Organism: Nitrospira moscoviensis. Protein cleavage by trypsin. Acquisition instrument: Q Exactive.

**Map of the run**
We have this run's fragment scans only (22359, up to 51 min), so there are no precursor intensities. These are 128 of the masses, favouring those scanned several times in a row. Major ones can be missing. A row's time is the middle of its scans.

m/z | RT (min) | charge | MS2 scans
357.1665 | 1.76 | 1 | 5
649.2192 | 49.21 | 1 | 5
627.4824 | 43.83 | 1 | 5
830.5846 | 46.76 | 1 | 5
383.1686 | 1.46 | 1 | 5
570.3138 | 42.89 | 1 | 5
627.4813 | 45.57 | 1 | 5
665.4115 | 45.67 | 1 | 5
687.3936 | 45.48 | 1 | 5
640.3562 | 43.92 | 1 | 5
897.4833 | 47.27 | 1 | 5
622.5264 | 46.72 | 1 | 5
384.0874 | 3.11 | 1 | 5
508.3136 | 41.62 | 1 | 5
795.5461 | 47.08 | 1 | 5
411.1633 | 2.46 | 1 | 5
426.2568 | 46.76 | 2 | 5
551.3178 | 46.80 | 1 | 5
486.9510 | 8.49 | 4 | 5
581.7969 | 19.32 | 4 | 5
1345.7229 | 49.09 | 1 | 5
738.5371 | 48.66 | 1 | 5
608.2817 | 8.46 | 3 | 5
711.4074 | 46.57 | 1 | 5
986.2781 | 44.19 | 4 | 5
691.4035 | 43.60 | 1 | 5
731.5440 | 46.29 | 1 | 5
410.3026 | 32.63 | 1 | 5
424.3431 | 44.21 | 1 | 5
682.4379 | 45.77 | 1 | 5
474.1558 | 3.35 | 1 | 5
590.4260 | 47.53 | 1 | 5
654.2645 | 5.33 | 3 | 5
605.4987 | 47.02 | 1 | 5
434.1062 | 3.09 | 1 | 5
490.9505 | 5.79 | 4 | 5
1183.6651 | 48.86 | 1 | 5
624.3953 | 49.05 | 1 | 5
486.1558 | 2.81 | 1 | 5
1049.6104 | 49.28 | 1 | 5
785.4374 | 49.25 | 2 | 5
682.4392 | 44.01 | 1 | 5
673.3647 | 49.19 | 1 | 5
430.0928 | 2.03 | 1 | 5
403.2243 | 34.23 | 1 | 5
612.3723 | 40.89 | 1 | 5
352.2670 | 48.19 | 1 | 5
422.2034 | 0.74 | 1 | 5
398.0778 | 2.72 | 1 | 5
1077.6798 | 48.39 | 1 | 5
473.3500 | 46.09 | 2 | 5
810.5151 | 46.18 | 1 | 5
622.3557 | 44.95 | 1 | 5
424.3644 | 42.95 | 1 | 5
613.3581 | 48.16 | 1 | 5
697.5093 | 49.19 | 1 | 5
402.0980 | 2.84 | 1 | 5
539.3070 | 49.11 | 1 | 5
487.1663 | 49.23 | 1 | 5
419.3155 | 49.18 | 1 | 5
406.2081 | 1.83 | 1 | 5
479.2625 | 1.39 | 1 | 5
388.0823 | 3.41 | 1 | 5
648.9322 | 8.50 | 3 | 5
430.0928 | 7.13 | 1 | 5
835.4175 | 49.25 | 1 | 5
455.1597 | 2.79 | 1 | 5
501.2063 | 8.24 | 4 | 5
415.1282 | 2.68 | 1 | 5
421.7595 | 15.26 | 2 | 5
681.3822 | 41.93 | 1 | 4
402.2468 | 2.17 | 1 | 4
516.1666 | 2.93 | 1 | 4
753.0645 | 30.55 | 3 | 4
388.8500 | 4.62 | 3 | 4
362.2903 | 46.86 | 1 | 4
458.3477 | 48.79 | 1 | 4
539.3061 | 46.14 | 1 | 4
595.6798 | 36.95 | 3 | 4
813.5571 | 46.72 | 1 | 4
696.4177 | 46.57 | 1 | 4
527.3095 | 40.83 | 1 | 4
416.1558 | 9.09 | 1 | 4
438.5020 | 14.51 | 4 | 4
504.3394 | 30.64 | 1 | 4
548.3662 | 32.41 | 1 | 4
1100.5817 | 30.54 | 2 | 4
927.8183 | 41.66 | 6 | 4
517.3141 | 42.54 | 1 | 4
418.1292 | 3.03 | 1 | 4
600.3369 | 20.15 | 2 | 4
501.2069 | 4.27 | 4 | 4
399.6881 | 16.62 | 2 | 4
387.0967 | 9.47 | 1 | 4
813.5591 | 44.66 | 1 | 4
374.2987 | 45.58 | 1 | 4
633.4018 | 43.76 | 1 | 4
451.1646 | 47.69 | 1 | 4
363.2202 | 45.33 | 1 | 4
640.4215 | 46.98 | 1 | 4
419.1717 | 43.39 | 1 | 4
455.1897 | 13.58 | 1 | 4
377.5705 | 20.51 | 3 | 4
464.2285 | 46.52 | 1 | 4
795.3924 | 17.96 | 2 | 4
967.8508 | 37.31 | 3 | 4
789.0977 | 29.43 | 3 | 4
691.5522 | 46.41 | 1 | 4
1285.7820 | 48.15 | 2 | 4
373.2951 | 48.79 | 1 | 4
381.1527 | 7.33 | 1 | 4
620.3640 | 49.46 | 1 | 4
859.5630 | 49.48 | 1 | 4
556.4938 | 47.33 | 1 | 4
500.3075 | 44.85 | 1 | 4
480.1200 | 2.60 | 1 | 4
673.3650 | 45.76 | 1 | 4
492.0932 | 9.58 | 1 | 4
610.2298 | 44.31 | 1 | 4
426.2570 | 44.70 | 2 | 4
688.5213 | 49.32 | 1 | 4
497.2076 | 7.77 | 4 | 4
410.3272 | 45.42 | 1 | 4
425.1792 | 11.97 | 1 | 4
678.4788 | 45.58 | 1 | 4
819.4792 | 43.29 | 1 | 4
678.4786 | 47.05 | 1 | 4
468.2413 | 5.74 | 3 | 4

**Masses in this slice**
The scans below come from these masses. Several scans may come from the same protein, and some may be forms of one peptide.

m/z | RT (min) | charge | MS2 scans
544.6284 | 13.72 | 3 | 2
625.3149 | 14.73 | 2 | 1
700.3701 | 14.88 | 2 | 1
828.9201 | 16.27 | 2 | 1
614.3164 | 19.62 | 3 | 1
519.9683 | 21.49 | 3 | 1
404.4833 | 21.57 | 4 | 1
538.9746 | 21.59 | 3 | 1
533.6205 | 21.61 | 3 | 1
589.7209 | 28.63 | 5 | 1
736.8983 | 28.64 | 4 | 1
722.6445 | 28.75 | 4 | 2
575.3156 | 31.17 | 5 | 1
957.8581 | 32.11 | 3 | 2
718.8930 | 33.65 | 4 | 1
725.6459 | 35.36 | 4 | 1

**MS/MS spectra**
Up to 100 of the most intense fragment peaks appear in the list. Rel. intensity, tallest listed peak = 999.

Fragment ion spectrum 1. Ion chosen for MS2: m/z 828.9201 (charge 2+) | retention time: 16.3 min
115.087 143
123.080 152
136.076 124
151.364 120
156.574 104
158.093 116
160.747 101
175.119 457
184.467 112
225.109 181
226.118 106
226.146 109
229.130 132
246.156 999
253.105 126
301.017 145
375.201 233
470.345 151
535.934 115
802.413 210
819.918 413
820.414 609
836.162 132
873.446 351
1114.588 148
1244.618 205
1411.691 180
Possible sequences:
* QEREQLAANLEEAR (0.90)
What each peak is:
y2: 246.156
prec-NH3^2: 820.414
y1: 175.119
prec-H2O^2: 819.918
y8: 873.446
y3: 375.201
y7: 802.413
b12: 1411.691
y10: 1114.588
y2-NH3: 229.130
y1-NH3: 158.093

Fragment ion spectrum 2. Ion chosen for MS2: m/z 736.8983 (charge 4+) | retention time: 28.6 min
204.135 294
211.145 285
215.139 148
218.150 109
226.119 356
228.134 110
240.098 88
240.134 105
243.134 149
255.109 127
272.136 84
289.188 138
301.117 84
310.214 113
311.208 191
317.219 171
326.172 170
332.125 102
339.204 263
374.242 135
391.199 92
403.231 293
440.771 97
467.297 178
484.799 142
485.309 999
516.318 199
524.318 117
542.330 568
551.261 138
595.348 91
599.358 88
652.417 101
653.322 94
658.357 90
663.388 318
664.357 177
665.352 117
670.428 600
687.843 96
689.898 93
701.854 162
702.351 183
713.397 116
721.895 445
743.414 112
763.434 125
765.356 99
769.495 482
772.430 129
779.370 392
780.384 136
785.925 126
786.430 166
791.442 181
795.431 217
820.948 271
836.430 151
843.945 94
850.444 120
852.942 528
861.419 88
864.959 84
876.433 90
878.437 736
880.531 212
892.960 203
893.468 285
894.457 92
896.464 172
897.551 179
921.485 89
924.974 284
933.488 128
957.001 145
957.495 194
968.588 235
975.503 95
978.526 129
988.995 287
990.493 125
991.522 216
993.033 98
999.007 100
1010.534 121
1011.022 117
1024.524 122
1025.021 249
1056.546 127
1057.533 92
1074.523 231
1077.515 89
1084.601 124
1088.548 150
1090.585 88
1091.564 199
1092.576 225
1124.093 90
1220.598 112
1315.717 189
Possible sequences:
* DRLTINM[Oxidation]VDRVLFDSGQAQVKPAGLK[Carbamidomethyl] (0.50)
* DRLTINM[Oxidation]VDRVLFDSGQAQVK[Carbamidomethyl]PAGLK (0.20)
* anything else (0.30)
The doubt is over which residue is modified.
What each peak is (best match):
y6: 670.428
y5: 542.330
b14^2: 852.942
y7: 769.495
b12^2: 721.895
int. PAG: 226.119
y1: 204.135
b17^2: 988.995
b16^2: 924.974
int. PAGL: 339.204
b18^2+i: 1025.021
y9: 968.588
b9: 1074.523
b13^2: 795.431
y8-NH3: 880.531
y8: 897.551
b15^2: 896.464
y2: 317.219
b13-H2O^2: 786.430
b19^2: 1088.548
y9^2: 484.799
y3: 374.242
b2-NH3: 255.109
b18^2: 1024.524
b9-CH4SO: 1010.534
b11^2: 665.352
b6: 713.397
y8-NH3^2: 440.771
b14-H2O^2: 843.945
b5: 599.358
b2: 272.136

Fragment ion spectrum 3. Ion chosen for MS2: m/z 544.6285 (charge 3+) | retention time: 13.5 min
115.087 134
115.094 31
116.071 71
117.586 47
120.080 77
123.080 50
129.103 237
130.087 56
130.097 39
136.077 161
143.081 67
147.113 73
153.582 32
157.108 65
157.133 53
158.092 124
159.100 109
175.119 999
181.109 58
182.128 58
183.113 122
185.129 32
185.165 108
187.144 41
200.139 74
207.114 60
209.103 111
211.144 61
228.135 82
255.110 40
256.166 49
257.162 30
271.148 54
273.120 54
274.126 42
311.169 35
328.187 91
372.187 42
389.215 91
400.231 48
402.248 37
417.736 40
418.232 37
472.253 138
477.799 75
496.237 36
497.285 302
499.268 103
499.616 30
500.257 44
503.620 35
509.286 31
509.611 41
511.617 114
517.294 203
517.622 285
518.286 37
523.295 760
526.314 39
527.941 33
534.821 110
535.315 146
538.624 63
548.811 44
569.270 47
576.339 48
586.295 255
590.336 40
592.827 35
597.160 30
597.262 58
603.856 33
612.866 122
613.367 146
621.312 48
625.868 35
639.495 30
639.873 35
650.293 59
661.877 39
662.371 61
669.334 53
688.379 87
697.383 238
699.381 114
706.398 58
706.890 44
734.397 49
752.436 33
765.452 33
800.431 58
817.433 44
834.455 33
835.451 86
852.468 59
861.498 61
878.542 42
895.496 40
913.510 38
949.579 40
Possible sequences:
* QVRDRLTINM[Oxidation]VDR (0.99)
What each peak is:
y1: 175.119
prec-CH4SO^3: 523.295
y5-CH4SO: 586.295
y4-CH4SO: 472.253
y1-NH3: 158.092
y6-CH4SO: 699.381
b4: 499.268
b5^2: 328.187
y3: 389.215
b2: 228.135
a2: 200.139
y1-H2O: 157.108
prec-H2O^3: 538.624
b7-NH3: 852.468
y5: 650.293
y7-CH4SO: 800.431
y2-NH3: 273.120
b9^2: 548.811
y3-NH3: 372.187
y8-CH4SO: 913.510

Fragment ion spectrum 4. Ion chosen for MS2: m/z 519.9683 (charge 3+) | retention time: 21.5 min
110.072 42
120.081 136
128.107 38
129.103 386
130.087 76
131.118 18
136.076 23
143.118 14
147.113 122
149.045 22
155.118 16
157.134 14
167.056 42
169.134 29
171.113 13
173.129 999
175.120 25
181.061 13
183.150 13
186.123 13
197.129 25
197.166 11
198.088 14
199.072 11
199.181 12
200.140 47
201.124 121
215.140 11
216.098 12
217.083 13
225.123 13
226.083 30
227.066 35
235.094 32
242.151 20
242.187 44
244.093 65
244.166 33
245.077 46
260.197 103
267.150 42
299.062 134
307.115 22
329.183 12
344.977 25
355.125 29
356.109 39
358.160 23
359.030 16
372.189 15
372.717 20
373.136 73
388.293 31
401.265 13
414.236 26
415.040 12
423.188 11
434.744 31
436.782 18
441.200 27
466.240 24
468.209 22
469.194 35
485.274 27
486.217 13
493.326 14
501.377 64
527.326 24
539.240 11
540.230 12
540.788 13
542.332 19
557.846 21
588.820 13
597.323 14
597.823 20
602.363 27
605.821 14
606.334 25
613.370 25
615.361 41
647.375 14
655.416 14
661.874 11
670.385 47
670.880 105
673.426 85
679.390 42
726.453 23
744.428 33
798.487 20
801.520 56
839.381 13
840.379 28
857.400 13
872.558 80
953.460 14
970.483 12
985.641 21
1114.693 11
Possible sequences:
* SLQDEIAKGDIKLK (0.99)
What each peak is:
a2: 173.129
y1-H2O: 129.103
y1: 147.113
b2: 201.124
y12-NH3^2: 670.880
y2: 260.197
y6: 673.426
y8: 872.558
y1-NH3: 130.087
int. QDE: 373.136
int. QD: 244.093
y4: 501.377
y7: 801.520
int. AK: 200.140
y12-H2O^2: 670.385
int. DE: 245.077
y2-H2O: 242.187
y12^2: 679.390
y11^2: 615.361
int. DE-H2O: 227.066
y3: 388.293
int. QDE-H2O: 355.125
int. KGDI: 414.236
int. DEI: 358.160
y10^2: 557.846
y9: 985.641
int. LQ: 242.151
y8^2: 436.782
int. AKGD: 372.189
y6-H2O: 655.416
y9^2: 493.326
int. LQDE: 486.217
int. KG: 186.123
y7^2: 401.265
int. DE-CO: 217.083
int. QD-CO: 216.098
b3: 329.183
y10: 1114.693

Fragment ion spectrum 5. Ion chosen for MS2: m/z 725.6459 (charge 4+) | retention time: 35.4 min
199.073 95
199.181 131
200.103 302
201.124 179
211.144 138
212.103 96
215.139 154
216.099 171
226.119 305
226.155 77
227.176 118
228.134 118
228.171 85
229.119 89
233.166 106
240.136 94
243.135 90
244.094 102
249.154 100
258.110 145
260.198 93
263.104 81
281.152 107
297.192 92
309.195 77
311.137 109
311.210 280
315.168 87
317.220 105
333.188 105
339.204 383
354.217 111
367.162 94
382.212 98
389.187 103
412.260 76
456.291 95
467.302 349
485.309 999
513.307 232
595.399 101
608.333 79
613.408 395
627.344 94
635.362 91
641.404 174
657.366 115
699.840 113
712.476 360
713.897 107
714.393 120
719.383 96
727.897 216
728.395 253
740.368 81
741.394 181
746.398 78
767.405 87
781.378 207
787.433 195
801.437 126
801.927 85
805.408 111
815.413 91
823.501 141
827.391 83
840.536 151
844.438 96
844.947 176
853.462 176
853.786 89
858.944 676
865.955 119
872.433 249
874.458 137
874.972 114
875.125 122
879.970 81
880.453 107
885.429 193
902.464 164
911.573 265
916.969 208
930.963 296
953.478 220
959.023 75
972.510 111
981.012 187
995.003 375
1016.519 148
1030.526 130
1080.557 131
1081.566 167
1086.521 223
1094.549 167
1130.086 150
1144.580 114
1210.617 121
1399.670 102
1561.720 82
Possible sequences:
* [Formyl]-DRLTINMVDRVLFDSGQAQVKPAGLK (0.30)
* DRLT[Formyl]INMVDRVLFDSGQAQVKPAGLK (0.15)
* anything else (0.55)
The doubt is over which residue is modified.
What each peak is (best match):
y5: 485.309
b14^2: 858.944
y6: 613.408
int. PAGL: 339.204
b17^2: 995.003
y7: 712.476
int. PAG: 226.119
b16^2: 930.963
y9: 911.573
b12^2+i: 728.395
b7: 872.433
b9: 1086.521
b12^2: 727.897
b6: 741.394
b19^2: 1094.549
b15^2: 902.464
y8: 840.536
y8-NH3: 823.501
b18^2: 1030.526
b13^2: 801.437
y14-H2O^2: 714.393
int. KPAG: 354.217
y3: 317.220
a7: 844.438
b12-NH3^2: 719.383
y9^2: 456.291
b5: 627.344
y2: 260.198
int. KPA: 297.192
y8-NH3^2: 412.260

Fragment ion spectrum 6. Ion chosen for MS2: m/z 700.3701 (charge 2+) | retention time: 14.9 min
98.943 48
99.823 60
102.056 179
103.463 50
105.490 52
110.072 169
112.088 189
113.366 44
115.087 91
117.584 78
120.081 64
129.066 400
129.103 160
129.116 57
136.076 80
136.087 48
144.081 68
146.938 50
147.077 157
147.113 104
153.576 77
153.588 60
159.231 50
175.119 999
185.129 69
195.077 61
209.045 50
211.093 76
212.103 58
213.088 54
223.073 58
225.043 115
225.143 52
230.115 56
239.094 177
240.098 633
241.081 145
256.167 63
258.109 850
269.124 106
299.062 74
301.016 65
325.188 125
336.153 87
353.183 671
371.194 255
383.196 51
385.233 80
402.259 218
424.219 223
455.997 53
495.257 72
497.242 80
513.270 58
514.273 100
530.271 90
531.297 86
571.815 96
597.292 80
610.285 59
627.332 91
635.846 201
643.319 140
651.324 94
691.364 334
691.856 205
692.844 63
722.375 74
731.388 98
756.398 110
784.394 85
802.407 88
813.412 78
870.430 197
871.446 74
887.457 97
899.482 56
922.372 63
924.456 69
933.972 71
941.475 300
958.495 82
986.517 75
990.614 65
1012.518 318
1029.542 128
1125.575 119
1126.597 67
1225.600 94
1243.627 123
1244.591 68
Possible sequences:
* EQLAANLEEARR (0.99)
What each peak is:
y1: 175.119
b2: 258.109
b3-H2O: 353.183
b2-H2O: 240.098
prec-H2O^2: 691.364
y9-NH3: 1012.518
y8-NH3: 941.475
b3: 371.194
b4-H2O: 424.219
y3: 402.259
prec-NH3^2: 691.856
y11^2: 635.846
y7-NH3: 870.430
imm. R-NH3: 112.088
a1: 102.056
b2-NH3: 241.081
y5-NH3: 643.319
y9: 1029.542
y6-NH3: 756.398
y4-NH3: 514.273
y7: 887.457
y10^2: 571.815
b11: 1225.600
y11-NH3^2: 627.332
y4: 531.297
y8: 958.495
y3-NH3: 385.233
b7-H2O: 722.375
b5-H2O: 495.257
int. LA: 185.129
int. LAA: 256.167
b6-NH3: 610.285
b5: 513.270
a2: 230.115

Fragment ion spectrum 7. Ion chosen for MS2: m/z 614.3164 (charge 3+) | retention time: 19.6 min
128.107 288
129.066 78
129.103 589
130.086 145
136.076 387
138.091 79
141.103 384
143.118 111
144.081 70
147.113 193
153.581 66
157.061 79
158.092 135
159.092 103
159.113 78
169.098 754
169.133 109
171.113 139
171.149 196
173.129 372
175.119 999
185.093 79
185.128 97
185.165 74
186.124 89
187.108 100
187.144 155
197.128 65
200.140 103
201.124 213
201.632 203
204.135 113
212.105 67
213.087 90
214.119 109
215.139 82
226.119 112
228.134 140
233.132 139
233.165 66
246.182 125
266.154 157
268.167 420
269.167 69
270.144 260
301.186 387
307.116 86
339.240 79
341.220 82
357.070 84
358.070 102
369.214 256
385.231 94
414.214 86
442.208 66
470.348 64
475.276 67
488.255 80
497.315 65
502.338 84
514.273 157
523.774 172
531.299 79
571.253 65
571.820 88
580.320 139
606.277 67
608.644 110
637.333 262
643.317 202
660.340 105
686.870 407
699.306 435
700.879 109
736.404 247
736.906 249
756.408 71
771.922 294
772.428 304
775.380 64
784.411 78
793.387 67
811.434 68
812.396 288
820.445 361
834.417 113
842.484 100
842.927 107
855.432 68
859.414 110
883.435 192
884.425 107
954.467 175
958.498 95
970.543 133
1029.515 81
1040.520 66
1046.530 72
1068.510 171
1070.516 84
Relative to scan 6, the neutral mass is about 441.20 Da heavier. Shared peaks include scan 6's y1, y4, y8 and y10^2. Moved by the same mass: scan 6's b2 to 699.306 (b5 here), b3 to 812.396 (b6 here), b5 to 954.467 (b8 here).
Possible sequences:
* [Formyl]-QEREQLAANLEEARR (0.85)
* anything else (0.15)
What each peak is:
y1: 175.119
b5: 699.306
b6: 812.396
y3^2: 201.632
y5-NH3: 643.317
b7: 883.435
b8: 954.467
b9: 1068.510
y4^2: 266.154
y4-NH3: 514.273
y1-NH3: 158.092
y14-NH3^2: 834.417
prec-NH3^3: 608.644
y14^2: 842.927
y5: 660.340
y8: 958.498
y3-NH3: 385.231
y10^2: 571.820
a3: 414.214
b1: 157.061
y4: 531.299
a1: 129.066
y6-NH3: 756.408
a7: 855.432
b3: 442.208
a9: 1040.520
b4: 571.253

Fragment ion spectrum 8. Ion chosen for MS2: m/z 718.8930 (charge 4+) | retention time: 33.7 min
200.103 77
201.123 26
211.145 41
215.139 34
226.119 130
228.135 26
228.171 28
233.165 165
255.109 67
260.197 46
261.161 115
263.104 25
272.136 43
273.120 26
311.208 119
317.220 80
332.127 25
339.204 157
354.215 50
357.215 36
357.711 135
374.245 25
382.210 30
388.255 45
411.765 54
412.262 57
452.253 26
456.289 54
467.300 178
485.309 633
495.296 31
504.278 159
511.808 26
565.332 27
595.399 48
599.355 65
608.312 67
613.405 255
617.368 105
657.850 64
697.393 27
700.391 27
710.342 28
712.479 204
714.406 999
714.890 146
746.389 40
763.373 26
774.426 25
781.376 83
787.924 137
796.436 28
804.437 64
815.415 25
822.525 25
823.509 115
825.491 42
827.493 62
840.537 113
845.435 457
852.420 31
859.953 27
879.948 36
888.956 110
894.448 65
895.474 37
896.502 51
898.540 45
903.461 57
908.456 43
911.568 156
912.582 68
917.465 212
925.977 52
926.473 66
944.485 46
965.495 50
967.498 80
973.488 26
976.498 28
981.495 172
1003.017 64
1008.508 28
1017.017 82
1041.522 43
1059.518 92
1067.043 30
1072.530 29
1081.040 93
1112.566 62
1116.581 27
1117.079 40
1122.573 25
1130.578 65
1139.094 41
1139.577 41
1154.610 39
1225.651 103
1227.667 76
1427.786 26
Possible sequences:
* DRLTIN[Deamidated]MVDRVLFDSGQAQVKPAGLK (0.90)
What each peak is:
y5: 485.309
b7: 845.435
y6: 613.405
b16^2: 917.465
y7: 712.479
b17^2: 981.495
int. LF-CO: 233.165
int. PAGL: 339.204
y9: 911.568
y14-NH3^2: 714.890
b13^2: 787.924
int. PAG: 226.119
y8-NH3: 823.509
int. LF: 261.161
y8: 840.537
b15^2: 888.956
b19^2: 1081.040
b9: 1059.518
b18^2: 1017.017
y3: 317.220
int. QA: 200.103
b2-NH3: 255.109
b10^2: 608.312
b8-H2O: 926.473
b20^2: 1130.578
b5: 599.355
b11^2: 657.850
y8-NH3^2: 412.262
y9^2: 456.289
int. KPAG: 354.215
b8: 944.485
y2: 260.197
y4: 388.255
b16-H2O^2: 908.456
b9-H2O: 1041.522
b2: 272.136
b15-H2O^2: 879.948
int. LT: 215.139
b19-NH3^2: 1072.530
b18-NH3^2: 1008.508
y22^3: 796.436
int. VK: 228.171
int. SGQ: 273.120
y10-NH3^2: 511.808
int. QV: 228.135
b12: 1427.786
int. FD: 263.104

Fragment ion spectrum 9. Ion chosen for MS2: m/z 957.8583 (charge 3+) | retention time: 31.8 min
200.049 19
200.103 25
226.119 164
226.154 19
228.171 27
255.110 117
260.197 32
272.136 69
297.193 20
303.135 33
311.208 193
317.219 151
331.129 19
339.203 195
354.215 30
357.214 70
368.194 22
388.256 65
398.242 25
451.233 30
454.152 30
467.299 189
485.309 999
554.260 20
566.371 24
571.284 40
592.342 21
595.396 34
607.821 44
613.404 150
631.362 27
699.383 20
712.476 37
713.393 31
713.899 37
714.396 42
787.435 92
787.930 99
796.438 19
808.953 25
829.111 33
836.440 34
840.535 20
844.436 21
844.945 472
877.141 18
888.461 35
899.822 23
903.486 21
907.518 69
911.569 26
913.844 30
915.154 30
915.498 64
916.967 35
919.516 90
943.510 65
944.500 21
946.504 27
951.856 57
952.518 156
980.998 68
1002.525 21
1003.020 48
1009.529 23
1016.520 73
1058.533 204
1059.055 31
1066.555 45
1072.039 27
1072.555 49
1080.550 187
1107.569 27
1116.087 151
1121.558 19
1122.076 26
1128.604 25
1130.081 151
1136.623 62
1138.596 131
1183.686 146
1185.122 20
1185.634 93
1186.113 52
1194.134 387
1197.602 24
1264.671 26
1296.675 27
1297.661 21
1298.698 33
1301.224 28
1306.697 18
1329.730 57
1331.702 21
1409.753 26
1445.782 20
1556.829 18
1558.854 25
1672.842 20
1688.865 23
Compared with scan 8, this peptide measures about 0.99 Da lighter. Recurring here: that scan's y2, y3, y4, y5, y6, y7, y8 and y9. Shifted by that mass, divided by the ion's charge: that scan's b7 to 844.436, b8 to 943.510, b9 to 1058.533, b10^2 to 607.821, b13^2 to 787.435.
Possible sequences:
* DRLTINMVDRVLFDSGQAQVKPAGLK (0.99)
What each peak is:
y5: 485.309
b14^2: 844.945
b21^2: 1194.134
b9: 1058.533
int. PAGL: 339.203
b19^2: 1080.550
int. PAG: 226.119
y3: 317.219
b20^2: 1130.081
y6: 613.404
y12: 1183.686
b2-NH3: 255.110
b13^2+i: 787.930
b21-NH3^2: 1185.634
b13^2: 787.435
y25^3: 919.516
b18^2: 1016.520
b2: 272.136
y17^2: 907.518
b17^2: 980.998
b8: 943.510
y4: 388.256
prec-H2O^3: 951.856
b10^2: 607.821
y14-H2O^2: 714.396
y7: 712.476
b12^2: 713.899
b15^2: 888.461
b16^2: 916.967
b14-NH3^2: 836.440
y13: 1298.698
y2: 260.197
b6: 713.393
int. KPAG: 354.215
b19-NH3^2: 1072.039
int. VK: 228.171
b11-NH3: 1296.675
b12-NH3: 1409.753
y9: 911.569
int. QA: 200.103
y15: 1558.854
y21-NH3^2: 1128.604
b10-NH3: 1197.602
b14: 1688.865
b3-NH3: 368.194
y12^2: 592.342
b7: 844.436
y14: 1445.782
int. KPA: 297.193
b21-H2O^2: 1185.122
y8: 840.535
b20-NH3^2: 1121.558
int. KP: 226.154
b24^2: 1306.697
b13-NH3: 1556.829

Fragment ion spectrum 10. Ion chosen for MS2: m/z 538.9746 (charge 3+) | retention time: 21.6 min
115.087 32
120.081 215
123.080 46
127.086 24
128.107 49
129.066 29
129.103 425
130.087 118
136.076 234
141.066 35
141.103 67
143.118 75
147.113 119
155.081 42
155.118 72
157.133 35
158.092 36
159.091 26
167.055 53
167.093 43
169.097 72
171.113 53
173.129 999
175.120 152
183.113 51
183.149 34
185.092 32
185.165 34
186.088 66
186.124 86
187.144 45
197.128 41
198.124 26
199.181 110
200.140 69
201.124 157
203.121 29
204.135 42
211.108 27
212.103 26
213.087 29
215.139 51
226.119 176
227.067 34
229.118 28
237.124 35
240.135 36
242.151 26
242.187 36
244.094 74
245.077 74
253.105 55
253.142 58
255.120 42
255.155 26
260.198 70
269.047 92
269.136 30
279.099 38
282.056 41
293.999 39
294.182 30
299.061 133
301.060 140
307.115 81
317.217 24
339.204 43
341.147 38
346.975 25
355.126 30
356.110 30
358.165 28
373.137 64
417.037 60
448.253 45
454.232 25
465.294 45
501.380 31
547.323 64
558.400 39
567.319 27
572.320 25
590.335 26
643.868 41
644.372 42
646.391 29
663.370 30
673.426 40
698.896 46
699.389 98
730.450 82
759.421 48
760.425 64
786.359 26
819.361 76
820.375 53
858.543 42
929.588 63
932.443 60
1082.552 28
Compared with scan 4, the neutral mass is about 57.02 Da heavier. Shared peaks include scan 4's b2, y1 and y2. Shifted by that mass, divided by the ion's charge: that scan's y4 to 558.400, y6 to 730.450, y7 to 858.543, y8 to 929.588, y8^2 to 465.294.
Possible sequences:
* SLQDEIAKGDIK[Carbamidomethyl]LK (0.55)
* SLQDEIAKGD[Carbamidomethyl]IKLK (0.10)
* SLQDEIAK[Carbamidomethyl]GDIKLK (0.05)
* anything else (0.30)
The doubt is over which residue is modified.
What each peak is (best match):
a2: 173.129
y1-H2O: 129.103
b2: 201.124
y1: 147.113
y1-NH3: 130.087
y12-NH3^2: 699.389
y6: 730.450
y2: 260.198
int. QDE: 373.137
y8: 929.588
b2-H2O: 183.113
y12-H2O^2: 698.896
y8^2: 465.294
y7: 858.543
y11^2+i: 644.372
y11^2: 643.868
y5: 673.426
y4: 558.400
y2-H2O: 242.187
int. QDE-H2O: 355.126
int. DEI: 358.165

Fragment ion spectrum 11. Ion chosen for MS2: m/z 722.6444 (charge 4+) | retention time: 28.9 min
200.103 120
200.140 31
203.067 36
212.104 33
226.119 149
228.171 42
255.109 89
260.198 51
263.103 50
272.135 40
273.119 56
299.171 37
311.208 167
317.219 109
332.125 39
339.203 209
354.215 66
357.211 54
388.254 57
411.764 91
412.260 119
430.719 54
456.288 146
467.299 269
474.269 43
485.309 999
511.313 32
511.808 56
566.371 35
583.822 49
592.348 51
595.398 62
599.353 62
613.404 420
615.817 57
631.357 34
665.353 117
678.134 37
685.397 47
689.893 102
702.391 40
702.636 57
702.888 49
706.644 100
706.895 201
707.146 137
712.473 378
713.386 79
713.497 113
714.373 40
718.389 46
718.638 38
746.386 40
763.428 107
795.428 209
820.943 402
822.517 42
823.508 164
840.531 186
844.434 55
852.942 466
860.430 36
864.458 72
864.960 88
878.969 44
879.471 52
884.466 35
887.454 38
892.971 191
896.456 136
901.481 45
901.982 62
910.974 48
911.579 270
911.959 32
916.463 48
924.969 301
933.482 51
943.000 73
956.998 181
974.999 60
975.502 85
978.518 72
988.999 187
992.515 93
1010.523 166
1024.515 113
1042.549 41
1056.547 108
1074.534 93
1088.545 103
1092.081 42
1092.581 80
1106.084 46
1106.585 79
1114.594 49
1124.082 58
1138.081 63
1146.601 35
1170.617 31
Relative to scan 9, this peptide measures about 16.00 Da heavier. Shared peaks include that scan's y2, y3, y4, y5, y6, y7, y8 and y12^2. Moved by the same mass, divided by the ion's charge: scan 9's b7 to 860.430, b9 to 1074.534, b10^2 to 615.817, b13^2 to 795.428, b14^2 to 852.942.
Possible sequences:
* DRLTINM[Oxidation]VDRVLFDSGQAQVKPAGLK (0.99)
What each peak is:
y5: 485.309
b14^2: 852.942
y6: 613.404
y7: 712.473
b16^2: 924.969
int. PAGL: 339.203
b13^2: 795.428
prec-CH4SO^4+i: 706.895
b17^2: 988.999
y8: 840.531
b9-CH4SO: 1010.523
y8-NH3: 823.508
int. PAG: 226.119
y9^2: 456.288
prec-CH4SO^4+2i: 707.146
b15^2: 896.456
int. QA: 200.103
y8-NH3^2: 412.260
b11^2: 665.353
b18^2: 1024.515
y3: 317.219
b19^2: 1088.545
prec-CH4SO^4: 706.644
b9: 1074.534
b2-NH3: 255.109
int. KPAG: 354.215
b20^2: 1138.081
b5: 599.353
y4: 388.254
b10^2: 615.817
y10-NH3^2: 511.808
int. SGQ: 273.119
b14-NH3^2: 844.434
b7^2: 430.719
y2: 260.198
y12^2: 592.348
int. FD: 263.103
b16-NH3^2: 916.463
prec-NH3^4: 718.389
int. VK: 228.171
b2: 272.135
b15-H2O^2: 887.454
prec-NH3^4+i: 718.638
int. AQV: 299.171
int. DS: 203.067
b7: 860.430

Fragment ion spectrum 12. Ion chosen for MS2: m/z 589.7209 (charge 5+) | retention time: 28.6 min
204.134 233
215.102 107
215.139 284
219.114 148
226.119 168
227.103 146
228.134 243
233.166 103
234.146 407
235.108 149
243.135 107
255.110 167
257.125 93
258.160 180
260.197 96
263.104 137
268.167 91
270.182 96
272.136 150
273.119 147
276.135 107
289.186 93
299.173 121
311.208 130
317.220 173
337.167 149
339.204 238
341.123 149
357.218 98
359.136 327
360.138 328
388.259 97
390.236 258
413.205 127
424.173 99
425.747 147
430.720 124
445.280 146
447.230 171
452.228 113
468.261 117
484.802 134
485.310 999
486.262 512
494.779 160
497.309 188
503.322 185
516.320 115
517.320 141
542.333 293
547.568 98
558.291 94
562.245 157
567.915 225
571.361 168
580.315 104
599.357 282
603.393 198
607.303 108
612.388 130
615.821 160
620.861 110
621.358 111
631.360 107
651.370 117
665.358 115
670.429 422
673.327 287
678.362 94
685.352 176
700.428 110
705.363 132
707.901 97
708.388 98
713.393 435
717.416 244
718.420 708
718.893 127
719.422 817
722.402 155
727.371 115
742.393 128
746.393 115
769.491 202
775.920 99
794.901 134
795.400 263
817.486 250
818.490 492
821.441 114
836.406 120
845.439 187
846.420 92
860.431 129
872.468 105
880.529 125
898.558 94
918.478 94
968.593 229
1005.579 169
Against scan 11, this peptide measures about 57.02 Da heavier. Shared peaks include that scan's b7, b7^2, b10^2, b11^2, y2, y3, y4 and y5. Moved by the same mass, divided by the ion's charge: that scan's y6 to 670.429, y7 to 769.491, y9^2 to 484.802, y12^2 to 620.861.
Possible sequences:
* DRLTINM[Oxidation]VDRVLFDSGQAQVK[Carbamidomethyl]PAGLK (0.70)
* anything else (0.30)
What each peak is:
y5: 485.310
b4: 486.262
b6: 713.393
y6: 670.429
b5: 599.357
int. PAGL: 339.204
y9: 968.593
y7: 769.491
y3: 317.220
int. PAG: 226.119
a5: 571.361
b2-NH3: 255.110
b10^2: 615.821
b2: 272.136
int. SGQ: 273.119
y9^2: 484.802
b7: 860.431
y8-NH3: 880.529
b7^2: 430.720
int. AQV: 299.173
b4-H2O: 468.261
b11^2: 665.358
y12^2+i: 621.358
y12^2: 620.861
b10-NH3^2: 607.303
a3: 357.218
y4: 388.259
y2: 260.197
y13^2: 678.362
int. GQA: 257.125

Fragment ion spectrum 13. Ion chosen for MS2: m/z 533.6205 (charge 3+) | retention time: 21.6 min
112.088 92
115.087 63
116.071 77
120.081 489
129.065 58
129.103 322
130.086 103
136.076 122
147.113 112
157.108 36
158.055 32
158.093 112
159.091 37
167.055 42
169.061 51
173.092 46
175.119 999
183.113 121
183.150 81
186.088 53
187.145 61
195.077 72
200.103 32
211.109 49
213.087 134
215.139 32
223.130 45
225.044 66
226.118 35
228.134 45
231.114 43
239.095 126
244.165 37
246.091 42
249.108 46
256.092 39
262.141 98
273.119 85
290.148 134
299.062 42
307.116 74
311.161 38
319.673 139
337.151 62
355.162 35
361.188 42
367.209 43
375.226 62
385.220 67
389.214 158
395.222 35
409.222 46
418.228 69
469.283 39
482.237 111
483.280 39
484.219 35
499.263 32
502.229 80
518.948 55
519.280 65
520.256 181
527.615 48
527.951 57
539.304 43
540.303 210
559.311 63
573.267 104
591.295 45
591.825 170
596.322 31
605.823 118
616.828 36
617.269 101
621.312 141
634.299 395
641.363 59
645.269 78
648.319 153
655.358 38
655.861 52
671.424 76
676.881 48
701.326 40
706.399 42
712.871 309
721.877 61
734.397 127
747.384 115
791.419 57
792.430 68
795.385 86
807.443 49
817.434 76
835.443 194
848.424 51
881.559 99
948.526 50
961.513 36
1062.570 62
Possible sequences:
* [Gln->pyro-Glu]-QVRDRLTINMVDR (0.99)
What each peak is:
y1: 175.119
y5: 634.299
b12^2: 712.871
b9^2: 540.303
b7-NH3: 835.443
y4: 520.256
y3: 389.214
b5-NH3: 621.312
b5^2: 319.673
y2: 290.148
b6-NH3: 734.397
a2: 183.113
b10^2: 605.823
y6: 747.384
y1-NH3: 158.093
b4: 482.237
y5-NH3: 617.269
imm. R-NH3: 112.088
y2-NH3: 273.119
b7-NH3^2: 418.228
int. DRL: 385.220
y9^2: 559.311
b9-NH3: 1062.570
int. LT-CO: 187.145
prec-H2O^3+i: 527.951
b11^2+i: 655.861
y7: 848.424
b8-NH3: 948.526
b2: 211.109
prec-H2O^3: 527.615
int. IN: 228.134
b3: 367.209
int. NM: 246.091
b8^2: 483.280
b11^2: 655.358
b5-NH3^2: 311.161
y1-H2O: 157.108
y8: 961.513
y10^2: 616.828
int. LT: 215.139

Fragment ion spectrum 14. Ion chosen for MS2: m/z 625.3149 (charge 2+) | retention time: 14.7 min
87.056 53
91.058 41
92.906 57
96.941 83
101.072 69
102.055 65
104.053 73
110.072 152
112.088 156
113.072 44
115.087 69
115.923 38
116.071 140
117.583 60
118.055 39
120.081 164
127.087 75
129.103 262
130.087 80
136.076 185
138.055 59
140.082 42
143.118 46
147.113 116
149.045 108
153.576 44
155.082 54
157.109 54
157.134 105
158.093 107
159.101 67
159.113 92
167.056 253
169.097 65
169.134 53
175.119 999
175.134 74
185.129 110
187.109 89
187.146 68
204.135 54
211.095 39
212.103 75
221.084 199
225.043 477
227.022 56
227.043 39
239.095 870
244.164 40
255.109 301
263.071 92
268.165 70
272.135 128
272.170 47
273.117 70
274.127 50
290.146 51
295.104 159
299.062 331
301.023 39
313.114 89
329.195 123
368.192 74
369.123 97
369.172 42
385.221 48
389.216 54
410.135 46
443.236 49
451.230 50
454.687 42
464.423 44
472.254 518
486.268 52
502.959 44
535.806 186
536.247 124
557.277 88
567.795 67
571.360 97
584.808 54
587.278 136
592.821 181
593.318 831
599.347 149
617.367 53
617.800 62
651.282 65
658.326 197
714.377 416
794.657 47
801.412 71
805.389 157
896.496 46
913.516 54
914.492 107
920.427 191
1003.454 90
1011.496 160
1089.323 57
Relative to scan 13, the neutral mass is about 349.22 Da lighter. Shared peaks include scan 13's y1, y2 and y3.
Possible sequences:
* DRLTIN[Deamidated]M[Oxidation]VDR (0.99)
What each peak is:
y1: 175.119
prec-CH4SO^2: 593.318
y4-CH4SO: 472.254
b6: 714.377
b2-NH3: 255.109
y9-CH4SO^2: 535.806
imm. R-NH3: 112.088
b5: 599.347
y5-CH4SO: 587.278
b2: 272.135
y4: 536.247
y1-NH3: 158.093
y8-CH4SO: 914.492
a5: 571.360
b3-NH3: 368.192
imm. M: 104.053
y7-CH4SO: 801.412
y2-NH3: 273.117
y9^2: 567.795
y5: 651.282
y3: 389.216
y1-H2O: 157.109
b4: 486.268
y2: 290.146
b3: 385.221

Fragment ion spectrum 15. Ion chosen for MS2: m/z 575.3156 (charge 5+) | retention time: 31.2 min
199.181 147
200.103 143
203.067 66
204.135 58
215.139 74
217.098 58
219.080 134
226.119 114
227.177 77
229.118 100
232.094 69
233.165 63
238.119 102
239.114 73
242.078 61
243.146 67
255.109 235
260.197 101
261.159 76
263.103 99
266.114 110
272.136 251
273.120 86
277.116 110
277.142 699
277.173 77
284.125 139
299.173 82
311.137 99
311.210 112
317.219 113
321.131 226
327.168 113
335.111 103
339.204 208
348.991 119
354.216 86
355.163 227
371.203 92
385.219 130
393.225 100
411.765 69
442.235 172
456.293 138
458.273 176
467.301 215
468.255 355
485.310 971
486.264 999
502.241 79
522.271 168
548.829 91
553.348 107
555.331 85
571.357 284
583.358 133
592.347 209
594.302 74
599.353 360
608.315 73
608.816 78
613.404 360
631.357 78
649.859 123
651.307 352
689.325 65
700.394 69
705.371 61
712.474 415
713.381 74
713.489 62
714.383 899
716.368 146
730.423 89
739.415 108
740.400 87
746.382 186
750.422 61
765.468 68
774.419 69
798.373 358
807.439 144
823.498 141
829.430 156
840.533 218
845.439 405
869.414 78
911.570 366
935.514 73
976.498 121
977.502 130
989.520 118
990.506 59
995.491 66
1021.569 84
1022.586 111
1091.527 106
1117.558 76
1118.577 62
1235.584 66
Same neutral mass as scan 8, at another charge, but 2 min earlier. Shared peaks include scan 8's y2, y3, y5, y6, y7, y8, y9 and y9^2.
Possible sequences:
* DRLTIN[Deamidated]MVDRVLFDSGQAQVKPAGLK (0.90)
What each peak is:
b4: 486.264
y5: 485.310
b6: 714.383
y7: 712.474
b14^2: 845.439
y9: 911.570
b5: 599.353
y6: 613.404
b4-H2O: 468.255
a5: 571.357
b2: 272.136
b2-NH3: 255.109
y8: 840.533
y12^2: 592.347
int. PAGL: 339.204
a4: 458.273
int. QA: 200.103
y9^2: 456.293
b3: 385.219
y13^2: 649.859
int. PAG: 226.119
y3: 317.219
y2: 260.197
int. IN[Deamidated]: 229.118
int. FD: 263.103
int. VDR: 371.203
y11^2: 548.829
int. KPAG: 354.216
int. SGQ: 273.120
int. AQV: 299.173
b10^2+i: 608.816
int. LF: 261.159
int. LT: 215.139
b10^2: 608.315
int. DS: 203.067
int. LF-CO: 233.165

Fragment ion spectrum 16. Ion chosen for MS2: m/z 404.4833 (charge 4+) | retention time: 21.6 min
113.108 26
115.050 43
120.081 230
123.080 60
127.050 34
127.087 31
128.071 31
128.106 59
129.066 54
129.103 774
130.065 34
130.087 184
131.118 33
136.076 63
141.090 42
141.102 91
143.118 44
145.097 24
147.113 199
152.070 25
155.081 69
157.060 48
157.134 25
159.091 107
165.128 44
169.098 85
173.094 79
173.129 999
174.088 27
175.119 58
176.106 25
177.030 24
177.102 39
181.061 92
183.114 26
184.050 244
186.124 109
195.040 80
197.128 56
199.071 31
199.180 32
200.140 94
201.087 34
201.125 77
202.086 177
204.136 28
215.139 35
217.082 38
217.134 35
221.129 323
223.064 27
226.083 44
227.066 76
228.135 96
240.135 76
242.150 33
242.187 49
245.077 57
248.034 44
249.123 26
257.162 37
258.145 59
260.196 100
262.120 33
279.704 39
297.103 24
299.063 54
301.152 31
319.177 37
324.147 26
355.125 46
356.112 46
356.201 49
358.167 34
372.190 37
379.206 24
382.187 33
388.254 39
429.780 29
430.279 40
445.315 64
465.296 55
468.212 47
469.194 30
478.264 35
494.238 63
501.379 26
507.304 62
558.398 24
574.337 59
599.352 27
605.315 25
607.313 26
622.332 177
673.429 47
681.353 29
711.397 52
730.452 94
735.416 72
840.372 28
Relative to scan 4, this peptide measures about 57.02 Da heavier. Recurring here: that scan's b2, y1 and y2. Moved by the same mass, divided by the ion's charge: scan 4's y3 to 445.315, y4 to 558.398, y6 to 730.452, y7^2 to 429.780, y8^2 to 465.296.
Possible sequences:
* SLQDEIAKGDIK[Carbamidomethyl]LK (0.90)
What each peak is:
a2: 173.129
y1-H2O: 129.103
y1: 147.113
y1-NH3: 130.087
y2: 260.196
y6: 730.452
b2: 201.125
y3: 445.315
y8^2: 465.296
y2-H2O: 242.187
y5: 673.429
y4^2: 279.704
int. AKGD: 372.190
int. AKG: 257.162
int. KGD: 301.152
y7^2: 429.780
b2-H2O: 183.114
y4: 558.398

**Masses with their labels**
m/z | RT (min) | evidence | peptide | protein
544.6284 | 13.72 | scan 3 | QVRDRLTINM[Oxidation]VDR | OmpA-like domain-containing protein (A0A0K2GD97)
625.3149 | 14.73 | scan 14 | DRLTIN[Deamidated]M[Oxidation]VDR | OmpA-like domain-containing protein (A0A0K2GD97)
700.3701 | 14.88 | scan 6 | EQLAANLEEARR | OmpA-like domain-containing protein (A0A0K2GD97)
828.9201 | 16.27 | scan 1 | QEREQLAANLEEAR | OmpA-like domain-containing protein (A0A0K2GD97)
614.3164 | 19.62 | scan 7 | [Formyl]-QEREQLAANLEEARR | OmpA-like domain-containing protein (A0A0K2GD97)
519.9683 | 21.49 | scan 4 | SLQDEIAKGDIKLK | OmpA-like domain-containing protein (A0A0K2GD97)
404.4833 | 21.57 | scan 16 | SLQDEIAKGDIK[Carbamidomethyl]LK | OmpA-like domain-containing protein (A0A0K2GD97)
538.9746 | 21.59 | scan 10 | SLQDEIAKGDIK[Carbamidomethyl]LK (uncertain) | OmpA-like domain-containing protein (A0A0K2GD97), if the peptide is right
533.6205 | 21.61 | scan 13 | [Gln->pyro-Glu]-QVRDRLTINMVDR | OmpA-like domain-containing protein (A0A0K2GD97)
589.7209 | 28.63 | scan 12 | DRLTINM[Oxidation]VDRVLFDSGQAQVK[Carbamidomethyl]PAGLK (uncertain) | OmpA-like domain-containing protein (A0A0K2GD97), if the peptide is right
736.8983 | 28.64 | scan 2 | DRLTINM[Oxidation]VDRVLFDSGQAQVKPAGLK[Carbamidomethyl] (uncertain) | OmpA-like domain-containing protein (A0A0K2GD97), if the peptide is right
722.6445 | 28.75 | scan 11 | DRLTINM[Oxidation]VDRVLFDSGQAQVKPAGLK | OmpA-like domain-containing protein (A0A0K2GD97)
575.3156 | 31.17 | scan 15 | DRLTIN[Deamidated]MVDRVLFDSGQAQVKPAGLK | OmpA-like domain-containing protein (A0A0K2GD97)
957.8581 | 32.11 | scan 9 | DRLTINMVDRVLFDSGQAQVKPAGLK | OmpA-like domain-containing protein (A0A0K2GD97)
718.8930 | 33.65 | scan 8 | DRLTIN[Deamidated]MVDRVLFDSGQAQVKPAGLK | OmpA-like domain-containing protein (A0A0K2GD97)
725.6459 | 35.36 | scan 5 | [Formyl]-DRLTINMVDRVLFDSGQAQVKPAGLK (only a guess) | OmpA-like domain-containing protein (A0A0K2GD97), if the peptide is right

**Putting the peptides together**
- Scans 1, 3, 4, 6, 7, 8, 9, 11, 13, 14, 15 and 16: 7 peptides of OmpA-like domain-containing protein (NITMOv2_2507, A0A0K2GD97). These scans cover residues 313-327 and 363-405 of its 513 residues. Scans 2, 5, 10 and 12 may belong here too.